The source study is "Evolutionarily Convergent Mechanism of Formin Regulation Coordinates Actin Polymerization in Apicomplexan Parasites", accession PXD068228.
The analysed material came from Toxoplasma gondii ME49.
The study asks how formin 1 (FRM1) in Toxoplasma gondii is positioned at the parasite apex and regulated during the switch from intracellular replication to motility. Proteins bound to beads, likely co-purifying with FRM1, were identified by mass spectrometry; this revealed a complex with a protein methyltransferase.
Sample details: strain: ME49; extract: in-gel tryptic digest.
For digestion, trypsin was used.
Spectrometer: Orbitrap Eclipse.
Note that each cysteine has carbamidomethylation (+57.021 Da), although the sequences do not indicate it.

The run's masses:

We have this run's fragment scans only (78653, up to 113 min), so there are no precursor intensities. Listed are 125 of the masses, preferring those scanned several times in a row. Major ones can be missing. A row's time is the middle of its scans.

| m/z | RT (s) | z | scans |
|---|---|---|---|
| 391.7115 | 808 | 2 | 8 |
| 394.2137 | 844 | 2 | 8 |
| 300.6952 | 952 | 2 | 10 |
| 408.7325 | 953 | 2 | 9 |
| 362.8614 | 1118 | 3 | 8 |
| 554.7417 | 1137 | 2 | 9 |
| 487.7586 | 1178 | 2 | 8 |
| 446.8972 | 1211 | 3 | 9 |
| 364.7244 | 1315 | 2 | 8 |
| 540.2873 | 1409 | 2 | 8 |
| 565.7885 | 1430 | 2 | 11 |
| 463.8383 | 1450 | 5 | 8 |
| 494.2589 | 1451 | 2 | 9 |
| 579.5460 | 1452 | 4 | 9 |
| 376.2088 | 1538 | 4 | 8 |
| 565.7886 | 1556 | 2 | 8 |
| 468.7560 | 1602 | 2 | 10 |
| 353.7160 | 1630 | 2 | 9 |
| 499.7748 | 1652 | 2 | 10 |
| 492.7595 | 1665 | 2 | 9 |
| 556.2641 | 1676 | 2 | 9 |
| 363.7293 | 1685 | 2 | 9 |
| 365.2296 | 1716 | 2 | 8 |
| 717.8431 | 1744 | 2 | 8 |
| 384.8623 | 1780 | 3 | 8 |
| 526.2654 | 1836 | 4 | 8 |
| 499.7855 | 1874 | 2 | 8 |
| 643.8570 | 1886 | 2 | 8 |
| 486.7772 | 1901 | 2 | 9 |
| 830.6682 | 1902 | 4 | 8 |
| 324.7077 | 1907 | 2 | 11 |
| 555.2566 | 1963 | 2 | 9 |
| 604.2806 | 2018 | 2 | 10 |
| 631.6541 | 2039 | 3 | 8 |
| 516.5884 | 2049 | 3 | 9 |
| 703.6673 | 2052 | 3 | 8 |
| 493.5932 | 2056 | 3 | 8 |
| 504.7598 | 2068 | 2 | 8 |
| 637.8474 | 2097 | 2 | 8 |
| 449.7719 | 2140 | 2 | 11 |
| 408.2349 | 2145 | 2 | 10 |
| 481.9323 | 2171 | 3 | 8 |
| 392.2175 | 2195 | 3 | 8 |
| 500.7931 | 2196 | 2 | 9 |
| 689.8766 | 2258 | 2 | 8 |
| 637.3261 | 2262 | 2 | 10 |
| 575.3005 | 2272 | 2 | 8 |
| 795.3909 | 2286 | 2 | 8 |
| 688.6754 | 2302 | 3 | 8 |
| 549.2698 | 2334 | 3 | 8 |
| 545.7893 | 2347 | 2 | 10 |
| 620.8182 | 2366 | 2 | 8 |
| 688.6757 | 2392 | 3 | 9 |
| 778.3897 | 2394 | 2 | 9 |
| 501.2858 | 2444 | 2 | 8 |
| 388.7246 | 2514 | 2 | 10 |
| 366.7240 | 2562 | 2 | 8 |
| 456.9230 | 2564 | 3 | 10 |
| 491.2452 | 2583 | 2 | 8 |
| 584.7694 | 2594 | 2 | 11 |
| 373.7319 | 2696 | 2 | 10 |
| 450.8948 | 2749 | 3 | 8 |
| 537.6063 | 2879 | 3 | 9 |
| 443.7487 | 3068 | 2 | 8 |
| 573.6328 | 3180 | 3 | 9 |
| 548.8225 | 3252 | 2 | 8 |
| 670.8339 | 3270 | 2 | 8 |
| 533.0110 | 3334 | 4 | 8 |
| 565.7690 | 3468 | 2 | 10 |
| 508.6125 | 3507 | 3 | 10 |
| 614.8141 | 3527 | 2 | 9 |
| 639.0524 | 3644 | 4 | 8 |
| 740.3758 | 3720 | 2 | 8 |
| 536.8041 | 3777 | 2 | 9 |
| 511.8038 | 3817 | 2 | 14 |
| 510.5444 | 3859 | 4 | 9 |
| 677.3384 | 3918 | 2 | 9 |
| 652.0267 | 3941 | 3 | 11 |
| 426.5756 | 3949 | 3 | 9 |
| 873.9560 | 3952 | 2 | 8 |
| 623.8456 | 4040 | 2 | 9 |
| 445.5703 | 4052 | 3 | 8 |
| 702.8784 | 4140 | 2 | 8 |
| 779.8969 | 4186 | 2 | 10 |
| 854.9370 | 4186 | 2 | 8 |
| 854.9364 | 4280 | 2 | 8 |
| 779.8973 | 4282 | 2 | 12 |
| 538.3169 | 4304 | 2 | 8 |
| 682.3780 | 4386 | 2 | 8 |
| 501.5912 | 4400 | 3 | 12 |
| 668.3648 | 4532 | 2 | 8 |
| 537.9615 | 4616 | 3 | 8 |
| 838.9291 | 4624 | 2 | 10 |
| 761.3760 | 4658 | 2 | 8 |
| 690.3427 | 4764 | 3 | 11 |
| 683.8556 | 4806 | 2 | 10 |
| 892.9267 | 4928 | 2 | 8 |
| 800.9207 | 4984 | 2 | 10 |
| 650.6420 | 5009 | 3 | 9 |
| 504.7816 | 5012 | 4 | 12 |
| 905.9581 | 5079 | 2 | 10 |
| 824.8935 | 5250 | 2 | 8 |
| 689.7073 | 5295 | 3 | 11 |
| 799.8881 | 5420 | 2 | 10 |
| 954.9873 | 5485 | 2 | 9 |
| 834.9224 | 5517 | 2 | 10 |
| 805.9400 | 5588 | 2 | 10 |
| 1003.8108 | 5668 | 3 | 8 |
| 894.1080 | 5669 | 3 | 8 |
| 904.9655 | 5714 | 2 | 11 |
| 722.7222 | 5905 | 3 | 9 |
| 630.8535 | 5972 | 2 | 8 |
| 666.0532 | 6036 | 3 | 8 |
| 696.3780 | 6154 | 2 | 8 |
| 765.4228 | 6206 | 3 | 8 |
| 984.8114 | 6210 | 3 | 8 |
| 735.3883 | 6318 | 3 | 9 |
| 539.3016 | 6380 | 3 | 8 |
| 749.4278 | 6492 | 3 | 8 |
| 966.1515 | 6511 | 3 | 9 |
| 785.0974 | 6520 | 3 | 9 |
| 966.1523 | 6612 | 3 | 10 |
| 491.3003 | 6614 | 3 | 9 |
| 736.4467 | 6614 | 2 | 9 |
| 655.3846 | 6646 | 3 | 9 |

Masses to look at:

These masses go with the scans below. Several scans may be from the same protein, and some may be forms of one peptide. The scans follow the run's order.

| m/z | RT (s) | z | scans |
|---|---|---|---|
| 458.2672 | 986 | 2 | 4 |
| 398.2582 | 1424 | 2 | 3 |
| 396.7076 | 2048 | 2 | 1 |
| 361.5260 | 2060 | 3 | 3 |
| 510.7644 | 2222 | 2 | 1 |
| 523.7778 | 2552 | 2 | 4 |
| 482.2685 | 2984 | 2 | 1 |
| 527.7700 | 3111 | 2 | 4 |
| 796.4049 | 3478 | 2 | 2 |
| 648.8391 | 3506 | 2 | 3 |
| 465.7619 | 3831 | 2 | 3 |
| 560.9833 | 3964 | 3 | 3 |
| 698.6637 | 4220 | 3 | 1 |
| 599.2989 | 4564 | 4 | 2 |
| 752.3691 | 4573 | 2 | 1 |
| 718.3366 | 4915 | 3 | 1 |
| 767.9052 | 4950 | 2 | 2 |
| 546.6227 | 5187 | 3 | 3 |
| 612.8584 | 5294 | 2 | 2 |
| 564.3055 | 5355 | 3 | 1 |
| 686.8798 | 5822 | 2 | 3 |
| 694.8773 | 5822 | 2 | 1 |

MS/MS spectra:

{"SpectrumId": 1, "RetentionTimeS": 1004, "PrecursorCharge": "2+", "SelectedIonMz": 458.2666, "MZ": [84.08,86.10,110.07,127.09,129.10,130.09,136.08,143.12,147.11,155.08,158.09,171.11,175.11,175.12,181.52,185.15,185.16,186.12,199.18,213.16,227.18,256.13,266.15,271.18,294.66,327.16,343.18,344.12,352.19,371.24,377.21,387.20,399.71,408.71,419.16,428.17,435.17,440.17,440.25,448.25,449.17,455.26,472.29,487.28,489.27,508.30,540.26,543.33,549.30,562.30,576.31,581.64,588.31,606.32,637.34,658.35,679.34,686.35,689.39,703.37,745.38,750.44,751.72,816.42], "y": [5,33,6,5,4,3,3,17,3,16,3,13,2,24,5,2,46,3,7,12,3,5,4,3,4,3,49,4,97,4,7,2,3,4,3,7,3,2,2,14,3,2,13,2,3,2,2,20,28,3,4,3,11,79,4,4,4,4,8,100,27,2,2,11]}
Fragment annotation: 175.12 y1 | 377.21 y3 | 448.25 y4 | 549.30 y5 | 606.32 y6 | 703.37 y7 | 352.19 y7 2+ | 213.16 b2 | 158.09 y1-NH3 | 266.15 y5-H2O 2+ | 588.31 y6-H2O | 294.66 y6-H2O 2+ | 686.35 y7-NH3 | 343.18 y7-H2O 2+ | 185.16 a2 | 127.09 internal-PG-CO | 155.08 internal-PG | 256.13 internal-PGT | 327.16 internal-PGTA | 86.10 immonium L/I
Likeliest peptide: LVPGTATTR - 0.99
Source protein: Coatomer protein complex, subunit alpha, putative (TGME49_240650, A0A125YGM1)
Another precursor seems to contribute: VASDAPLSR, charge 2, m/z 458.25; its peaks: 171.11 b2 | 472.29 y4 | 543.33 y5 | 658.35 y6 | 745.38 y7 | 816.42 y8

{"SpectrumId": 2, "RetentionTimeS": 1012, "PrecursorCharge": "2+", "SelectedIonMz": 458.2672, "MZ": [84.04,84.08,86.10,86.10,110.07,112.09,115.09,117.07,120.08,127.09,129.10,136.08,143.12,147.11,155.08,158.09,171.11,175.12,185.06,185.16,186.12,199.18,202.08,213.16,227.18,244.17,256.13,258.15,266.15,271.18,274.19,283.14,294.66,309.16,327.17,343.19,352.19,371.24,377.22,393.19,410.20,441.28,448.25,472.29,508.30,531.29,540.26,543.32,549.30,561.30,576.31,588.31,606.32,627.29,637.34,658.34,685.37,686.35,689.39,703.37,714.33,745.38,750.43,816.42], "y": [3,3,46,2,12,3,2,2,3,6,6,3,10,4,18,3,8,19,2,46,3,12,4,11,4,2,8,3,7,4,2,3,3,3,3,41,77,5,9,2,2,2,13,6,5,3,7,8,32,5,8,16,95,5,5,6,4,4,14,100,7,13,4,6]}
The same precursor as scan 1 and at about the same time. Shared peaks include that scan's b2, y1, y3, y4, y5, y6, y7 and y7 2+.
Fragment annotation: 175.12 y1 | 377.22 y3 | 448.25 y4 | 549.30 y5 | 606.32 y6 | 703.37 y7 | 352.19 y7 2+ | 213.16 b2 | 158.09 y1-NH3 | 531.29 y5-H2O | 266.15 y5-H2O 2+ | 588.31 y6-H2O | 294.66 y6-H2O 2+ | 685.37 y7-H2O | 686.35 y7-NH3 | 343.19 y7-H2O 2+ | 185.16 a2 | 127.09 internal-PG-CO | 155.08 internal-PG | 256.13 internal-PGT | 327.17 internal-PGTA | 86.10 immonium L/I | 112.09 immonium R-NH3
Likeliest peptide: LVPGTATTR - 0.99
Source protein: Coatomer protein complex, subunit alpha, putative (TGME49_240650, A0A125YGM1)
Another precursor seems to contribute: VASDAPLSR, charge 2, m/z 458.25; its peaks: 171.11 b2 | 258.15 b3 | 472.29 y4 | 543.32 y5 | 745.38 y7 | 816.42 y8

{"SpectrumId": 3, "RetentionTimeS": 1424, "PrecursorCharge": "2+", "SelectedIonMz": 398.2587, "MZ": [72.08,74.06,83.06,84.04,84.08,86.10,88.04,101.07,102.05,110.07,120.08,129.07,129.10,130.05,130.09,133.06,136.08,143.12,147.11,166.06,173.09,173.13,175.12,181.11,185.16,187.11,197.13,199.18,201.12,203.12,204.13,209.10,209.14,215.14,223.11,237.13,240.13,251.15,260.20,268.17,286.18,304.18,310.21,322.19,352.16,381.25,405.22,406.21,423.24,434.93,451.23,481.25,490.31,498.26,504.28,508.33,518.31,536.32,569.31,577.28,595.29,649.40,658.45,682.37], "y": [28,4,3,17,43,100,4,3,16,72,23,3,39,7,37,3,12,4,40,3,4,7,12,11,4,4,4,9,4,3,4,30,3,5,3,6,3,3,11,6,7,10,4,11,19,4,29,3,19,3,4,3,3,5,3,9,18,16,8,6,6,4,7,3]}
Fragment annotation: 147.11 y1 | 260.20 y2 | 658.45 y6 | 209.10 b2 | 322.19 b3 | 423.24 b4 | 536.32 b5 | 649.40 b6 | 129.10 y1-H2O | 130.09 y1-NH3 | 304.18 b3-H2O | 405.22 b4-H2O | 518.31 b5-H2O | 181.11 a2 | 508.33 a5 | 197.13 internal-LT-H2O | 215.14 internal-LT | 268.17 internal-ALT-H2O | 286.18 internal-ALT | 74.06 immonium T | 84.08 immonium K-NH3 | 86.10 immonium L/I | 110.07 immonium H
Likeliest peptide: HALTLLK - 0.99
Source protein: Coatomer protein complex, subunit alpha, putative (TGME49_240650, A0A125YGM1)

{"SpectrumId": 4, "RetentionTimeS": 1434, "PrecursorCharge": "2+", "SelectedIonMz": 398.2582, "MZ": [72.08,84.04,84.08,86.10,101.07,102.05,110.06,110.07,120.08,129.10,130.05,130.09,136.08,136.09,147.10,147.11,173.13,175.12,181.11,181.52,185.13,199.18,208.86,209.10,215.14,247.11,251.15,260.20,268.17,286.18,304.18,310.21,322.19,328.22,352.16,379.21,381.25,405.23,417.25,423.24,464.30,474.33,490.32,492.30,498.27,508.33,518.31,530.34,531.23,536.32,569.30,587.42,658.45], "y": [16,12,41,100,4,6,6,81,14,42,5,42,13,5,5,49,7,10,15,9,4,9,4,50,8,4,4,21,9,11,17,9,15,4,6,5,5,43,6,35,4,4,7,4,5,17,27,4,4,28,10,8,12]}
The same precursor as scan 3 and at about the same time. The peaks in common include that scan's b2, b3, b4, b5, y1, y2 and y6.
Fragment annotation: 147.11 y1 | 260.20 y2 | 474.33 y4 | 658.45 y6 | 209.10 b2 | 322.19 b3 | 423.24 b4 | 536.32 b5 | 129.10 y1-H2O | 130.09 y1-NH3 | 304.18 b3-H2O | 405.23 b4-H2O | 518.31 b5-H2O | 181.11 a2 | 508.33 a5 | 185.13 internal-AL | 215.14 internal-LT | 268.17 internal-ALT-H2O | 286.18 internal-ALT | 310.21 internal-LTL-H2O | 328.22 internal-LTL | 84.08 immonium K-NH3 | 86.10 immonium L/I | 110.07 immonium H
Likeliest peptide: HALTLLK - 0.99
Source protein: Coatomer protein complex, subunit alpha, putative (TGME49_240650, A0A125YGM1)

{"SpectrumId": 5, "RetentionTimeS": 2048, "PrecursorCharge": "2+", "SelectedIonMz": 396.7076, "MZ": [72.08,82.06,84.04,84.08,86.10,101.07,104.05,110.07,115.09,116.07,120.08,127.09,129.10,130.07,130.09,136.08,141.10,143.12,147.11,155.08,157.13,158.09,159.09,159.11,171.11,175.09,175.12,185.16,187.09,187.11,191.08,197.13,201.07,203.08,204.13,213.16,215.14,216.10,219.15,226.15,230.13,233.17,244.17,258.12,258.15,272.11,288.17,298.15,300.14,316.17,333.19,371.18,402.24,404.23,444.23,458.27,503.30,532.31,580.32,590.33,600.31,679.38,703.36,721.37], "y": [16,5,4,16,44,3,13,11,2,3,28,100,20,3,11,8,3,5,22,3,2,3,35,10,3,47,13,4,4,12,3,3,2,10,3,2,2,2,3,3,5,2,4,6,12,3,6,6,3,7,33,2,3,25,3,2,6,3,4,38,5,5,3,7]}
Fragment annotation: 147.11 y1 | 333.19 y2 | 404.23 y3 | 503.30 y4 | 590.33 y5 | 721.37 y6 | 203.08 b2 | 129.10 y1-H2O | 130.09 y1-NH3 | 316.17 y2-NH3 | 703.36 y6-H2O | 272.11 b3-H2O | 371.18 b4-H2O | 175.09 a2 | 143.12 internal-VA-CO | 159.11 internal-SV-CO | 171.11 internal-VA | 187.11 internal-SV | 230.13 internal-AW-CO | 258.12 internal-AW | 258.15 internal-SVA | 444.23 internal-SVAW | 72.08 immonium V | 84.08 immonium K-NH3 | 104.05 immonium M | 159.09 immonium W
Likeliest peptide: AMSVAWK - 0.99
Source protein: Coatomer protein complex, subunit alpha, putative (TGME49_240650, A0A125YGM1)

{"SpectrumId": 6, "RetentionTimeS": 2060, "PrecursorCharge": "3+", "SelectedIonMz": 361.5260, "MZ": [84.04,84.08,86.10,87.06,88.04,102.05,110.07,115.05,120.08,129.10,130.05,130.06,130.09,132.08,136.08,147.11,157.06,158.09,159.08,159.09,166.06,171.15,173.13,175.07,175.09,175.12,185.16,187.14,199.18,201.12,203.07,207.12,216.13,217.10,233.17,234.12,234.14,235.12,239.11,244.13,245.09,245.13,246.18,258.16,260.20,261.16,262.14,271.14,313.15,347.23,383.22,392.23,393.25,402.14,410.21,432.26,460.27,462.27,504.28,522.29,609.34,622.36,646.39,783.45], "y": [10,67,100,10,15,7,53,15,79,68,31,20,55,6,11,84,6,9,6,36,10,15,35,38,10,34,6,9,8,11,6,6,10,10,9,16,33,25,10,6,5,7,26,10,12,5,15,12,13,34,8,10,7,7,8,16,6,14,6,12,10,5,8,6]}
Fragment annotation: 147.11 y1 | 246.18 y2 | 432.26 y3 | 646.39 y5 | 783.45 y6 | 392.23 y6 2+ | 203.07 b2 | 129.10 y1-H2O | 130.09 y1-NH3 | 383.22 y6-H2O 2+ | 88.04 a1 | 175.07 a2 | 84.08 immonium K-NH3 | 86.10 immonium L/I | 110.07 immonium H | 159.09 immonium W
Likeliest peptide: DSPHTLWVK - 0.99
Source protein: Coatomer protein complex, subunit alpha, putative (TGME49_240650, A0A125YGM1)

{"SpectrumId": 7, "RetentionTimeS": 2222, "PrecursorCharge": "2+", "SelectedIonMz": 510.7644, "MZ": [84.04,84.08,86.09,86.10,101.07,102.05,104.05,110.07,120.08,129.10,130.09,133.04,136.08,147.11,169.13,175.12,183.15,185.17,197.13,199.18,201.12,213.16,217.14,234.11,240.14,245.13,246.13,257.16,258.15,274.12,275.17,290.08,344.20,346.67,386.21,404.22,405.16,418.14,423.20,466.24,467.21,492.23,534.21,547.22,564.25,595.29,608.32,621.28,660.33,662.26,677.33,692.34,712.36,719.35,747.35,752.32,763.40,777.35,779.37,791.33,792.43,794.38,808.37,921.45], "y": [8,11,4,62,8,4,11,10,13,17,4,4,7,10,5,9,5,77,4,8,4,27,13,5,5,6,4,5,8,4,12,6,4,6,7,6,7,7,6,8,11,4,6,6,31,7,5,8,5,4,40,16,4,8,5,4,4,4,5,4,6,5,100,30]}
Fragment annotation: 147.11 y1 | 275.17 y2 | 404.22 y3 | 564.25 y4 | 677.33 y5 | 808.37 y6 | 921.45 y7 | 213.16 b2 | 344.20 b3 | 129.10 y1-H2O | 130.09 y1-NH3 | 257.16 y2-H2O | 258.15 y2-NH3 | 386.21 y3-H2O | 547.22 y4-NH3 | 185.17 a2 | 217.14 internal-LM-CO | 245.13 internal-LM | 246.13 internal-LC-CO | 274.12 internal-LC | 290.08 internal-CE | 405.16 internal-MLC | 418.14 internal-CEQ | 534.21 internal-MLCE | 84.04 immonium E-H2O | 84.08 immonium K-NH3 | 86.10 immonium L/I | 101.07 immonium Q | 102.05 immonium E | 104.05 immonium M | 133.04 immonium C(cam)
Likeliest peptide: VLMLCEQK - 0.99
Source protein: Coatomer protein complex, subunit alpha, putative (TGME49_240650, A0A125YGM1)

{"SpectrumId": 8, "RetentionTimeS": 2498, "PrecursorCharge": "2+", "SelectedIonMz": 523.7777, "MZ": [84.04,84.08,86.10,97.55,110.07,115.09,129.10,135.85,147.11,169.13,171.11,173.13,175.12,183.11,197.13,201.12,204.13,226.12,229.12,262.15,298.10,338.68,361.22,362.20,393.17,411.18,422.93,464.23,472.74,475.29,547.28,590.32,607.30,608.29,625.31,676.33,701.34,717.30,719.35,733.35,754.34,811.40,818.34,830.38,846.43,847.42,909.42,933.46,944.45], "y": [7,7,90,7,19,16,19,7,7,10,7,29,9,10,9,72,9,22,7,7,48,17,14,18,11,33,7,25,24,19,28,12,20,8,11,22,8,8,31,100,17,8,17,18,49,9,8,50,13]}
Fragment annotation: 175.12 y1 | 262.15 y2 | 361.22 y3 | 547.28 y5 | 676.33 y6 | 733.35 y7 | 846.43 y8 | 933.46 y9 | 201.12 b2 | 183.11 b2-H2O | 173.13 a2 | 171.11 internal-LG | 84.04 immonium E-H2O | 86.10 immonium L/I
Likeliest peptide: LSLGEADVSR - 0.99
Source protein: Coatomer protein complex, subunit alpha, putative (TGME49_240650, A0A125YGM1)
Another precursor seems to contribute: HCILTPQEDLGTGK, charge 3, m/z 523.60; its peaks: 147.11 y1 | 204.13 y2 | 298.10 b2 | 362.20 y4 | 411.18 b3 | 475.29 y5 | 590.32 y6 | 625.31 b5 | 719.35 y7 | 847.42 y8

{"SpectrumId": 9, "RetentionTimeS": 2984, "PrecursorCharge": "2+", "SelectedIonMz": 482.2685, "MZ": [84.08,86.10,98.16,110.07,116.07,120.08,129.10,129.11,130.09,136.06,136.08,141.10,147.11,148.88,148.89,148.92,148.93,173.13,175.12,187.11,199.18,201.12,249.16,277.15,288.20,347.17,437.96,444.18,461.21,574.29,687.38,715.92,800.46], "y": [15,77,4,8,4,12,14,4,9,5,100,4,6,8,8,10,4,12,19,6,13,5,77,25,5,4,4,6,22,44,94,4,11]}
Fragment annotation: 175.12 y1 | 347.17 y3 | 461.21 y4 | 574.29 y5 | 687.38 y6 | 800.46 y7 | 277.15 b2 | 444.18 y4-NH3 | 249.16 a2 | 86.10 immonium L/I | 129.11 immonium R | 136.08 immonium Y
Likeliest peptide: YLLLNGDR - 0.99
Source protein: Coatomer protein complex, subunit alpha, putative (TGME49_240650, A0A125YGM1)

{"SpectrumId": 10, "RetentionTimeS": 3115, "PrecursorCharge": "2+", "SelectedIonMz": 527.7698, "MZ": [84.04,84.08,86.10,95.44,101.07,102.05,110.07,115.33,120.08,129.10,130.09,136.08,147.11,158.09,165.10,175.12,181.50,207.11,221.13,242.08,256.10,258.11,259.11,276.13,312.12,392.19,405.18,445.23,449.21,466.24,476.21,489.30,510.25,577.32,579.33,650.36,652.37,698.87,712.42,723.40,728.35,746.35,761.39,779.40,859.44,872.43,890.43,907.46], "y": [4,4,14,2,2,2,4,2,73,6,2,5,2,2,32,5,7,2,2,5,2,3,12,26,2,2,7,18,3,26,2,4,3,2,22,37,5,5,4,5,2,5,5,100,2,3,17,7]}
Fragment annotation: 175.12 y1 | 466.24 y4 | 579.33 y5 | 650.36 y6 | 779.40 y7 | 907.46 y8 | 276.13 b2 | 405.18 b3 | 476.21 b4 | 158.09 y1-NH3 | 392.19 y3-NH3 | 449.21 y4-NH3 | 761.39 y7-H2O | 890.43 y8-NH3 | 445.23 y8-H2O 2+ | 259.11 b2-NH3 | 258.11 internal-QE | 84.04 immonium E-H2O | 86.10 immonium L/I | 101.07 immonium Q | 102.05 immonium E | 120.08 immonium F
Likeliest peptide: FQEALGSFR - 0.99
Source protein: Coatomer protein complex, subunit alpha, putative (TGME49_240650, A0A125YGM1)
Another precursor seems to contribute: NFRPSGSLAYLQTK, charge 3, m/z 527.95; its peaks: 147.11 y1 | 489.30 y4 | 652.37 y5 | 723.40 y6 | 859.44 b8

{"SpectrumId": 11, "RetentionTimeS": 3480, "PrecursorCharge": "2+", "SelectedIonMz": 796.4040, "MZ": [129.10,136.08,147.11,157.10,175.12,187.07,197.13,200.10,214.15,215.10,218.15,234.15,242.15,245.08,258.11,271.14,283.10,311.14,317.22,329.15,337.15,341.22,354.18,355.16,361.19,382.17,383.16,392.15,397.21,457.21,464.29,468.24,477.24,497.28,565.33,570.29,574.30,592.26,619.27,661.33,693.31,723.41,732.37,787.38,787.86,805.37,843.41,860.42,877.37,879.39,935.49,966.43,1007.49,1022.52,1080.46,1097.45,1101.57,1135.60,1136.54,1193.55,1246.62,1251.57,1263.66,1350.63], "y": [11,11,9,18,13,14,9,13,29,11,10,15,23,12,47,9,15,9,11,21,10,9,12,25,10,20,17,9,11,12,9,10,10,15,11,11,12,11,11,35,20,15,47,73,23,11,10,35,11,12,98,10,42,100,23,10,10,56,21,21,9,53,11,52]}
Fragment annotation: 147.11 y1 | 218.15 y2 | 317.22 y3 | 464.29 y4 | 565.33 y5 | 723.41 y7 | 935.49 y9 | 468.24 y9 2+ | 1022.52 y10 | 1135.60 y11 | 1263.66 y12 | 187.07 b2 | 258.11 b3 | 329.15 b4 | 457.21 b5 | 570.29 b6 | 129.10 y1-H2O | 1246.62 y12-NH3 | 311.14 b4-H2O | 271.14 internal-AAQ | 619.27 internal-PDSATF
Likeliest peptide: ADAAQLSPDSATFVAK - 0.99
Source protein: Coatomer protein complex, subunit alpha, putative (TGME49_240650, A0A125YGM1)

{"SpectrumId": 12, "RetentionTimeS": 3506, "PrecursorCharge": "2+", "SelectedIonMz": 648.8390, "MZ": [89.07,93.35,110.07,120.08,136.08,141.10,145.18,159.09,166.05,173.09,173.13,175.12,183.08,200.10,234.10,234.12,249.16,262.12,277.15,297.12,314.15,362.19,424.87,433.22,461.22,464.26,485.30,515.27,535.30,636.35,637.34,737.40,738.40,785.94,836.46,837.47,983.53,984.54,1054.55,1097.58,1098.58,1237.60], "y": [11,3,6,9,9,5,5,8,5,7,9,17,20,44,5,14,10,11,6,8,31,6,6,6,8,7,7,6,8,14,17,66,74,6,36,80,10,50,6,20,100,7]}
Fragment annotation: 175.12 y1 | 464.26 y4 | 535.30 y5 | 636.35 y6 | 737.40 y7 | 836.46 y8 | 983.53 y9 | 1097.58 y10 | 200.10 b2 | 314.15 b3 | 461.22 b4 | 183.08 b2-NH3 | 297.12 b3-NH3 | 433.22 a4 | 120.08 immonium F
Likeliest peptide: AQNFVTTAAFAR - 0.99
Source protein: Coatomer protein complex, subunit alpha, putative (TGME49_240650, A0A125YGM1)

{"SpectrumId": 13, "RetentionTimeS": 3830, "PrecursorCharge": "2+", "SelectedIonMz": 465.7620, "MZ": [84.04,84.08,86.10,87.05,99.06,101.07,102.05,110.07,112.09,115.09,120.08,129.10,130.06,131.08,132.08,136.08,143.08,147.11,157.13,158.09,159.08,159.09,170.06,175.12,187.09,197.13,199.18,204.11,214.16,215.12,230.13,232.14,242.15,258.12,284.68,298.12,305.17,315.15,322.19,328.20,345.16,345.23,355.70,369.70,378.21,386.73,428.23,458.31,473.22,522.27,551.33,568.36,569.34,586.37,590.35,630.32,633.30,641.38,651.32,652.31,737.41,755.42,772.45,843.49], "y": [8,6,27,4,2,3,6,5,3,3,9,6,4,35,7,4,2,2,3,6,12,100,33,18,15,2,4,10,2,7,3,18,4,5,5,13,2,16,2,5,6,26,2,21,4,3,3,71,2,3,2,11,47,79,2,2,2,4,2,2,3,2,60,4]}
Fragment annotation: 175.12 y1 | 232.14 y2 | 345.23 y3 | 458.31 y4 | 586.37 y5 | 772.45 y6 | 386.73 y6 2+ | 843.49 y7 | 159.08 b2 | 345.16 b3 | 473.22 b4 | 158.09 y1-NH3 | 215.12 y2-NH3 | 328.20 y3-NH3 | 569.34 y5-NH3 | 755.42 y6-NH3 | 378.21 y6-NH3 2+ | 131.08 a2 | 214.16 internal-QL-CO | 230.13 internal-AW-CO | 242.15 internal-QL | 258.12 internal-AW | 315.15 internal-WQ | 428.23 internal-WQL | 84.04 immonium Q-NH3 | 86.10 immonium L/I | 101.07 immonium Q | 112.09 immonium R-NH3 | 159.09 immonium W
Likeliest peptide: SAWQLLGR - 0.99
Source protein: Coatomer protein complex, subunit alpha, putative (TGME49_240650, A0A125YGM1)

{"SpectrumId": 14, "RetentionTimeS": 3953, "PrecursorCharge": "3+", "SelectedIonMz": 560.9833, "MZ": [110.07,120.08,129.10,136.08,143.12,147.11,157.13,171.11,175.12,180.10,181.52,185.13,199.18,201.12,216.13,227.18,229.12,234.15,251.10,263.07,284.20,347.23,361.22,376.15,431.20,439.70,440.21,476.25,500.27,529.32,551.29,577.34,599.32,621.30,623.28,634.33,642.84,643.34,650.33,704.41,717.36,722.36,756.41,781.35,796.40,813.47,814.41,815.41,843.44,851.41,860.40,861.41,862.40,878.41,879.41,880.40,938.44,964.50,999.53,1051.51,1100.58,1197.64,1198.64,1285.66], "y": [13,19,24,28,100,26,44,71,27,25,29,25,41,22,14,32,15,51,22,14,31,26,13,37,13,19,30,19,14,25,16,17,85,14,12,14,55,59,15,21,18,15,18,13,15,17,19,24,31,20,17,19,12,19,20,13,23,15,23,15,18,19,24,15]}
Fragment annotation: 147.11 y1 | 234.15 y2 | 347.23 y3 | 577.34 y5 | 813.47 y7 | 999.53 y9 | 500.27 y9 2+ | 1100.58 y10 | 1197.64 y11 | 599.32 y11 2+ | 642.84 y12 2+ | 171.11 b2 | 284.20 b3 | 129.10 y1-H2O | 216.13 y2-H2O | 634.33 y12-NH3 2+ | 143.12 a2 | 621.30 internal-PTGEHV | 110.07 immonium H | 643.34 y12 2+ isotope | 1198.64 y11 isotope
Likeliest peptide: AVLLSPTGEHVMVISK - 0.99
Source protein: Coatomer protein complex, subunit alpha, putative (TGME49_240650, A0A125YGM1)
Another precursor seems to contribute: AILM(ox)DLEPGTM(ox)DSVR, charge 3, m/z 560.60; its peaks: 175.12 y1 | 185.13 b2 | 361.22 y3 | 623.28 y5 | 781.35 y7 | 878.41 y8

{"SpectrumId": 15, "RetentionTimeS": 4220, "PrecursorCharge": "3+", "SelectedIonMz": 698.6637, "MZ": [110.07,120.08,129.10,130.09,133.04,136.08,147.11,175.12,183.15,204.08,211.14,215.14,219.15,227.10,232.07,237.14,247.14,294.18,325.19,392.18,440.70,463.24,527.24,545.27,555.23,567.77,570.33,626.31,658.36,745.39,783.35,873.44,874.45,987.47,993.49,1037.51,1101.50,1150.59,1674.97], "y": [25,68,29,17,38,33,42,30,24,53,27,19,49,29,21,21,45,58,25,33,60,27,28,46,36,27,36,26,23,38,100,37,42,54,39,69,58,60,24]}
Fragment annotation: 147.11 y1 | 294.18 y2 | 570.33 y4 | 987.47 y7 | 1101.50 y8 | 232.07 b2 | 555.23 b5 | 783.35 b7 | 392.18 b7 2+ | 440.70 b8 2+ | 993.49 b9 | 129.10 y1-H2O | 130.09 y1-NH3 | 545.27 b10-H2O 2+ | 133.04 a1 | 204.08 a2 | 527.24 a5 | 183.15 internal-PL-CO | 211.14 internal-PL | 227.10 internal-EP | 237.14 internal-VH | 325.19 internal-PLN | 110.07 immonium H | 120.08 immonium F | 136.08 immonium Y
Likeliest peptide: CASVHVEPLNCQEYLFK - 0.99
Source protein: Coatomer protein complex, subunit alpha, putative (TGME49_240650, A0A125YGM1)

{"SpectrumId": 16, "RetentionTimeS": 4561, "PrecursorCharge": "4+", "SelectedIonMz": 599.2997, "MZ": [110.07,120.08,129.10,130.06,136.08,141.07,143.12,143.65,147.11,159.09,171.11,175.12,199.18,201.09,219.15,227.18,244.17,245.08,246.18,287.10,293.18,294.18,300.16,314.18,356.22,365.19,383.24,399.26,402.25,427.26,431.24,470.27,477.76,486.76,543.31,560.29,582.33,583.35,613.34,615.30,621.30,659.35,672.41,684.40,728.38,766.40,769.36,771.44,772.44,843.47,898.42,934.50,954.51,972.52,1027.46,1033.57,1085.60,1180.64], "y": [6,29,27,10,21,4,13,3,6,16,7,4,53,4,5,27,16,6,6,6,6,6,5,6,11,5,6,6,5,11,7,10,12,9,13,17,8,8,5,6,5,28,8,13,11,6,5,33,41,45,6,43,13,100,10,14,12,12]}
Fragment annotation: 147.11 y1 | 246.18 y2 | 383.24 y3 | 470.27 y4 | 583.35 y5 | 684.40 y6 | 771.44 y7 | 934.50 y8 | 1033.57 y9 | 1180.64 y10 | 613.34 b6 | 728.38 b7 | 129.10 y1-H2O | 287.10 internal-DNG | 110.07 immonium H | 120.08 immonium F | 136.08 immonium Y | 159.09 immonium W
Likeliest peptide: IKGGAWDEDNGAFVYSTLSHVK - 0.99
Source protein: Coatomer protein complex, subunit alpha, putative (TGME49_240650, A0A125YGM1)

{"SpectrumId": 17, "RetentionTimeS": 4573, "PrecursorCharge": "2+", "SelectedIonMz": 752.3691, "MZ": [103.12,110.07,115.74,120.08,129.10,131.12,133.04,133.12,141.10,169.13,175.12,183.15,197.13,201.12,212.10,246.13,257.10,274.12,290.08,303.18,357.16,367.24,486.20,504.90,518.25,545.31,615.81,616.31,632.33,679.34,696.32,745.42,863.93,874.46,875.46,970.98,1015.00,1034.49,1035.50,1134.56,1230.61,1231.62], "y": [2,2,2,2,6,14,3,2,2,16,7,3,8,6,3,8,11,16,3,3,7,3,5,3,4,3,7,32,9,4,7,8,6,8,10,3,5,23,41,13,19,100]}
Fragment annotation: 175.12 y1 | 303.18 y3 | 632.33 y6 | 745.42 y7 | 874.46 y8 | 1034.49 y9 | 1230.61 y11 | 615.81 y11 2+ | 274.12 b2 | 246.13 a2 | 357.16 internal-CPV | 486.20 internal-PVCE | 133.04 immonium C(cam)
Likeliest peptide: LCPVCELSELGAR - 0.99
Source protein: Coatomer protein complex, subunit alpha, putative (TGME49_240650, A0A125YGM1)

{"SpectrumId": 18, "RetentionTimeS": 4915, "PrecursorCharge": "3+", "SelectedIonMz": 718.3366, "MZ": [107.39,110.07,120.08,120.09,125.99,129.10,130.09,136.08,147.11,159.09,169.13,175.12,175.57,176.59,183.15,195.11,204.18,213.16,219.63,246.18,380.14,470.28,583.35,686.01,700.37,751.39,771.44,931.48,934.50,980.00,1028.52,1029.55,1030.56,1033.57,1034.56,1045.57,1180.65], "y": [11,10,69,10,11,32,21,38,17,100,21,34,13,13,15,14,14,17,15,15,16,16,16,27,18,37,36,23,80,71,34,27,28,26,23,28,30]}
Relative to scan 16, this peptide measures about 241.18 Da lighter. The peaks in common include scan 16's y1, y2, y4, y5, y7, y8, y9 and y10.
Fragment annotation: 147.11 y1 | 246.18 y2 | 470.28 y4 | 583.35 y5 | 771.44 y7 | 934.50 y8 | 1033.57 y9 | 1180.65 y10 | 129.10 y1-H2O | 130.09 y1-NH3 | 110.07 immonium H | 120.08 immonium F | 136.08 immonium Y | 159.09 immonium W
Likeliest peptide: GGAWDEDNGAFVYSTLSHVK - 0.90
Source protein: Coatomer protein complex, subunit alpha, putative (TGME49_240650, A0A125YGM1)

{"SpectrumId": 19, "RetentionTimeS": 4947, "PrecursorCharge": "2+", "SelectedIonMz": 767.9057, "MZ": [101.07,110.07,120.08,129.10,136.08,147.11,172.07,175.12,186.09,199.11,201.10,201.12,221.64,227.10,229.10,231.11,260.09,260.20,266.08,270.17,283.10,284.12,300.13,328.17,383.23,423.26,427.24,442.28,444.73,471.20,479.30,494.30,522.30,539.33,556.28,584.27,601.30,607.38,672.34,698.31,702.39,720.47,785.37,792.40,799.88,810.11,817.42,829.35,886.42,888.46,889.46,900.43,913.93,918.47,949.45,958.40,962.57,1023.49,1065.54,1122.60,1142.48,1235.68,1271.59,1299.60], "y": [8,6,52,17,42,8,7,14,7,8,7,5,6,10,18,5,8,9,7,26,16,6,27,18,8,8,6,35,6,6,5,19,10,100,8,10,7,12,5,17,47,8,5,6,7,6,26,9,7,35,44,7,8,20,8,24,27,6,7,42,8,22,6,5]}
Fragment annotation: 147.11 y1 | 260.20 y2 | 423.26 y3 | 494.30 y4 | 607.38 y5 | 720.47 y6 | 962.57 y9 | 1122.60 y10 | 1235.68 y11 | 172.07 b2 | 300.13 b3 | 129.10 y1-H2O | 283.10 b3-NH3 | 101.07 immonium Q | 136.08 immonium Y
Likeliest peptide: NGQLCGNALIAYLK - 0.99
Source protein: Coatomer protein complex, subunit alpha, putative (TGME49_240650, A0A125YGM1)

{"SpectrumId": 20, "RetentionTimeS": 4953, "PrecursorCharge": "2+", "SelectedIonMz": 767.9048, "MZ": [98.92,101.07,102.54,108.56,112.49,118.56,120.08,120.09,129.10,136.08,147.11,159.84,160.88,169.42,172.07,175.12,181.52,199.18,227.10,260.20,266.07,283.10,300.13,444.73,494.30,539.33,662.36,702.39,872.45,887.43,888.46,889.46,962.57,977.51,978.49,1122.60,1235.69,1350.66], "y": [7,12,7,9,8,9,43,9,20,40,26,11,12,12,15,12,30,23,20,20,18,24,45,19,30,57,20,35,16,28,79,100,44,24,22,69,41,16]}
The same precursor as scan 19 and at about the same time. The peaks in common include scan 19's b2, b3, y1, y2, y4, y9, y10 and y11.
Fragment annotation: 147.11 y1 | 260.20 y2 | 494.30 y4 | 962.57 y9 | 1122.60 y10 | 1235.69 y11 | 172.07 b2 | 300.13 b3 | 129.10 y1-H2O | 283.10 b3-NH3 | 101.07 immonium Q | 136.08 immonium Y
Likeliest peptide: NGQLCGNALIAYLK - 0.99
Source protein: Coatomer protein complex, subunit alpha, putative (TGME49_240650, A0A125YGM1)

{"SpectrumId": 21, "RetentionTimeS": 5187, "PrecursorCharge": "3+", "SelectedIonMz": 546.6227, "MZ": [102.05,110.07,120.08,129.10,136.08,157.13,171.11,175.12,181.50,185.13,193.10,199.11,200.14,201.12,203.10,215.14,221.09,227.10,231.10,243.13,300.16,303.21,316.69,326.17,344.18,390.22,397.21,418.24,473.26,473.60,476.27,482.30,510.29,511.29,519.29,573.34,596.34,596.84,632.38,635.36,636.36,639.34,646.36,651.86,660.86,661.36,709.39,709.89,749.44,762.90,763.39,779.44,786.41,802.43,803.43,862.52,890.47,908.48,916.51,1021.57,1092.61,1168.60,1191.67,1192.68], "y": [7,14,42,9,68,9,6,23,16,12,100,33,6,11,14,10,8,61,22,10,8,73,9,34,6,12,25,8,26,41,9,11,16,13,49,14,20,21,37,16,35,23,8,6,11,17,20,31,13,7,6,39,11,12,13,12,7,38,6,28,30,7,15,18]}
Fragment annotation: 175.12 y1 | 303.21 y2 | 418.24 y3 | 519.29 y4 | 632.38 y5 | 316.69 y5 2+ | 779.44 y6 | 390.22 y6 2+ | 908.48 y7 | 1021.57 y8 | 511.29 y8 2+ | 1092.61 y9 | 1191.67 y10 | 596.34 y10 2+ | 660.86 y11 2+ | 709.39 y12 2+ | 473.26 y12 3+ | 221.09 b2 | 890.47 y7-H2O | 651.86 y11-H2O 2+ | 193.10 a2 | 157.13 internal-AL-CO | 171.11 internal-VA | 185.13 internal-AL | 199.11 internal-PE-CO | 215.14 internal-LT | 227.10 internal-PE | 243.13 internal-LE | 300.16 internal-EVA | 326.17 internal-PEV | 397.21 internal-PEVA | 510.29 internal-PEVAL | 639.34 internal-PEVALE | 102.05 immonium E | 120.08 immonium F | 136.08 immonium Y | 473.60 y12 3+ isotope | 596.84 y10 2+ isotope | 661.36 y11 2+ isotope | 709.89 y12 2+ isotope | 1192.68 y10 isotope
Likeliest peptide: GYPEVALEFLTDKR - 0.99
Source protein: Coatomer protein complex, subunit alpha, putative (TGME49_240650, A0A125YGM1)

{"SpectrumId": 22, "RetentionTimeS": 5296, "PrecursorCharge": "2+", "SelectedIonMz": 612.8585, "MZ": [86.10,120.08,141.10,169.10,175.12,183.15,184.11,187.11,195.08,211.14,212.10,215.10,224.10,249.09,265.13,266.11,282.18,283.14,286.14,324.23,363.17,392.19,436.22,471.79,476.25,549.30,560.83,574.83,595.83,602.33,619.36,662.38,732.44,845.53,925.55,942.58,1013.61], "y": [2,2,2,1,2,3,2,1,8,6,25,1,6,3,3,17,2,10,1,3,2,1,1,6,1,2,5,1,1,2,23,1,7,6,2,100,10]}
Fragment annotation: 175.12 y1 | 619.36 y5 | 732.44 y6 | 845.53 y7 | 942.58 y8 | 471.79 y8 2+ | 1013.61 y9 | 212.10 b2 | 283.14 b3 | 392.19 y3-NH3 | 602.33 y5-NH3 | 925.55 y8-NH3 | 195.08 b2-NH3 | 265.13 b3-H2O | 266.11 b3-NH3 | 363.17 b4-NH3 | 476.25 b5-NH3 | 184.11 a2 | 141.10 internal-PA-CO | 169.10 internal-PA | 183.15 internal-PL-CO | 211.14 internal-PL | 282.18 internal-APL | 324.23 internal-PLL | 86.10 immonium L/I | 120.08 immonium F
Likeliest peptide: NPAPLLPIFSR - 0.99
Source protein: Coatomer protein complex, subunit alpha, putative (TGME49_240650, A0A125YGM1)

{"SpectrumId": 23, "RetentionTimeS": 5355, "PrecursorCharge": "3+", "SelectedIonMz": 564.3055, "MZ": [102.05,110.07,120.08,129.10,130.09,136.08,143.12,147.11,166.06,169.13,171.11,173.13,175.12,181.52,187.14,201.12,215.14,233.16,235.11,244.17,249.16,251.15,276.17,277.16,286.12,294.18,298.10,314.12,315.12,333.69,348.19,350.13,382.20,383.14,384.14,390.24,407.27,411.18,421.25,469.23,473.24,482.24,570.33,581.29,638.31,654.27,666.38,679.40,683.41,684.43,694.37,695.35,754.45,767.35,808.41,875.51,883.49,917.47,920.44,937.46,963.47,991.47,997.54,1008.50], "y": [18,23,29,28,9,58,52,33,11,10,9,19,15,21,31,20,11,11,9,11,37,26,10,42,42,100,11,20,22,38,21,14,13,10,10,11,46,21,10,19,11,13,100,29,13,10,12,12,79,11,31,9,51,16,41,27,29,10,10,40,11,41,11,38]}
Fragment annotation: 147.11 y1 | 294.18 y2 | 407.27 y3 | 570.33 y4 | 683.41 y5 | 754.45 y6 | 883.49 y7 | 997.54 y8 | 171.11 b2 | 421.25 b4 | 581.29 b5 | 694.37 b6 | 808.41 b7 | 937.46 b8 | 469.23 b8 2+ | 1008.50 b9 | 129.10 y1-H2O | 130.09 y1-NH3 | 276.17 y2-H2O | 277.16 y2-NH3 | 390.24 y3-NH3 | 695.35 y11-H2O 2+ | 991.47 b9-NH3 | 143.12 a2 | 666.38 a6 | 251.15 internal-IH | 298.10 internal-HC | 348.19 internal-AIY | 411.18 internal-IHC | 102.05 immonium E | 110.07 immonium H | 120.08 immonium F | 136.08 immonium Y
Likeliest peptide: GIIHCLNEAIYIFK - 0.99
Source protein: Coatomer protein complex, subunit alpha, putative (TGME49_240650, A0A125YGM1)

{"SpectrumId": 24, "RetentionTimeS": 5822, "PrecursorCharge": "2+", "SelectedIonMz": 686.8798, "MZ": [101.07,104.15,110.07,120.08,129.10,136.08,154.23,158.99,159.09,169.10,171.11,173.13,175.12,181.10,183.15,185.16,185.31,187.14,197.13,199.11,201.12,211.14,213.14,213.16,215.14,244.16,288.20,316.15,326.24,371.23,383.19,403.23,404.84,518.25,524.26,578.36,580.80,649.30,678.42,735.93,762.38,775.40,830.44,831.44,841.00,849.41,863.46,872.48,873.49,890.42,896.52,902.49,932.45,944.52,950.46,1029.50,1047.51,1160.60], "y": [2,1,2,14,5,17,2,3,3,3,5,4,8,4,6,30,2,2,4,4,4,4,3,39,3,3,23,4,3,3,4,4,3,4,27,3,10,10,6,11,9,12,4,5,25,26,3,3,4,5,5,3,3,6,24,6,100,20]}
Fragment annotation: 175.12 y1 | 288.20 y2 | 403.23 y3 | 518.25 y4 | 649.30 y5 | 762.38 y6 | 849.41 y7 | 950.46 y8 | 1047.51 y9 | 524.26 y9 2+ | 1160.60 y10 | 580.80 y10 2+ | 213.16 b2 | 326.24 b3 | 932.45 y8-H2O | 1029.50 y9-H2O | 185.16 a2 | 171.11 internal-PT-CO | 173.13 internal-SL-CO | 181.10 internal-PT-H2O | 183.15 internal-LP-CO | 199.11 internal-PT | 201.12 internal-SL | 211.14 internal-LP
Likeliest peptide: LVLPTSLMDDLR - 0.99
Source protein: Coatomer protein complex, subunit alpha, putative (TGME49_240650, A0A125YGM1)

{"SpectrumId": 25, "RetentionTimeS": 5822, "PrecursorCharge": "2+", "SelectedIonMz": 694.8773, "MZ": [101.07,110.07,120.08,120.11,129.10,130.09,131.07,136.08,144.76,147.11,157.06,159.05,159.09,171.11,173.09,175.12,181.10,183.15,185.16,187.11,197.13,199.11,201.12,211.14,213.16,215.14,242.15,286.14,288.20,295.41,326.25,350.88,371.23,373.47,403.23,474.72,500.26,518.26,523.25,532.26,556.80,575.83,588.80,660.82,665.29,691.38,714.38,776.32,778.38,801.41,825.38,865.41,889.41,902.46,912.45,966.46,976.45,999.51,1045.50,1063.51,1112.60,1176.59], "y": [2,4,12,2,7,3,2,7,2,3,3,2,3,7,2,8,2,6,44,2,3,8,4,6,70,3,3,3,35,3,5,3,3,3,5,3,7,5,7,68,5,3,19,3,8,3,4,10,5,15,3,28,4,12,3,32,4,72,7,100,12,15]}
Against scan 24, this peptide measures about 15.99 Da heavier. Shared peaks include scan 24's b2, b3, y1, y2, y3 and y4. Shifted by that mass: that scan's y5 to 665.29, y6 to 778.38, y7 to 865.41, y8 to 966.46, y9 to 1063.51.
Fragment annotation: 175.12 y1 | 288.20 y2 | 403.23 y3 | 518.26 y4 | 665.29 y5 | 778.38 y6 | 865.41 y7 | 966.46 y8 | 1063.51 y9 | 532.26 y9 2+ | 1176.59 y10 | 588.80 y10 2+ | 213.16 b2 | 326.25 b3 | 801.41 y7-CH4SO | 902.46 y8-CH4SO | 474.72 y8-H2O 2+ | 999.51 y9-CH4SO | 1045.50 y9-H2O | 500.26 y9-CH4SO 2+ | 523.25 y9-H2O 2+ | 1112.60 y10-CH4SO | 556.80 y10-CH4SO 2+ | 185.16 a2 | 171.11 internal-PT-CO | 181.10 internal-PT-H2O | 183.15 internal-LP-CO | 199.11 internal-PT | 201.12 internal-SL | 211.14 internal-LP | 286.14 internal-PTS
Likeliest peptide: LVLPTSLM(ox)DDLR - 0.99
Source protein: Coatomer protein complex, subunit alpha, putative (TGME49_240650, A0A125YGM1)

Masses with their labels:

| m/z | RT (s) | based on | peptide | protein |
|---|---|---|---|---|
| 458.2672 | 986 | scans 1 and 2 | LVPGTATTR | Coatomer protein complex, subunit alpha, putative (A0A125YGM1) |
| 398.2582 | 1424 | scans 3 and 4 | HALTLLK | Coatomer protein complex, subunit alpha, putative (A0A125YGM1) |
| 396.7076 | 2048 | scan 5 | AMSVAWK | Coatomer protein complex, subunit alpha, putative (A0A125YGM1) |
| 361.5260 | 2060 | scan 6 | DSPHTLWVK | Coatomer protein complex, subunit alpha, putative (A0A125YGM1) |
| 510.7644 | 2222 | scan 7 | VLMLCEQK | Coatomer protein complex, subunit alpha, putative (A0A125YGM1) |
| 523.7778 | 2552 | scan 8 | LSLGEADVSR | Coatomer protein complex, subunit alpha, putative (A0A125YGM1) |
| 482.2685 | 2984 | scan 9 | YLLLNGDR | Coatomer protein complex, subunit alpha, putative (A0A125YGM1) |
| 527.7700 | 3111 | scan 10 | FQEALGSFR | Coatomer protein complex, subunit alpha, putative (A0A125YGM1) |
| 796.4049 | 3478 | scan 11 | ADAAQLSPDSATFVAK | Coatomer protein complex, subunit alpha, putative (A0A125YGM1) |
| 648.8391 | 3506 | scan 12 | AQNFVTTAAFAR | Coatomer protein complex, subunit alpha, putative (A0A125YGM1) |
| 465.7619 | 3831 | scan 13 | SAWQLLGR | Coatomer protein complex, subunit alpha, putative (A0A125YGM1) |
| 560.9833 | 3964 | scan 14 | AVLLSPTGEHVMVISK | Coatomer protein complex, subunit alpha, putative (A0A125YGM1) |
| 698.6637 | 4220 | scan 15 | CASVHVEPLNCQEYLFK | Coatomer protein complex, subunit alpha, putative (A0A125YGM1) |
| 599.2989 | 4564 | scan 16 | IKGGAWDEDNGAFVYSTLSHVK | Coatomer protein complex, subunit alpha, putative (A0A125YGM1) |
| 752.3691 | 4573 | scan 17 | LCPVCELSELGAR | Coatomer protein complex, subunit alpha, putative (A0A125YGM1) |
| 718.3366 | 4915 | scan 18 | GGAWDEDNGAFVYSTLSHVK | Coatomer protein complex, subunit alpha, putative (A0A125YGM1) |
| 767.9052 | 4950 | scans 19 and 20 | NGQLCGNALIAYLK | Coatomer protein complex, subunit alpha, putative (A0A125YGM1) |
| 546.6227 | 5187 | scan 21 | GYPEVALEFLTDKR | Coatomer protein complex, subunit alpha, putative (A0A125YGM1) |
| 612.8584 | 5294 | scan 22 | NPAPLLPIFSR | Coatomer protein complex, subunit alpha, putative (A0A125YGM1) |
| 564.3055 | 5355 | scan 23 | GIIHCLNEAIYIFK | Coatomer protein complex, subunit alpha, putative (A0A125YGM1) |
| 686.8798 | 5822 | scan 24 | LVLPTSLMDDLR | Coatomer protein complex, subunit alpha, putative (A0A125YGM1) |
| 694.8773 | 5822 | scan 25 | LVLPTSLM(ox)DDLR | Coatomer protein complex, subunit alpha, putative (A0A125YGM1) |

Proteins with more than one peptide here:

- Scans 1, 2, 3, 4, 5, 6, 7, 8, 9, 10, 11, 12, 13, 14, 15, 16, 17, 18, 19, 20, 21, 22, 23, 24 and 25: 21 peptides of Coatomer protein complex, subunit alpha, putative (TGME49_240650, A0A125YGM1). These scans cover residues 536-558, 585-628, 640-656, 673-686, 689-702, 728-735, 973-988, 990-998, 1027-1037, 1074-1085, 1096-1104, 1145-1154, 1179-1197, 1220-1227, 1254-1262 and 1278-1290 of its 1300 residues.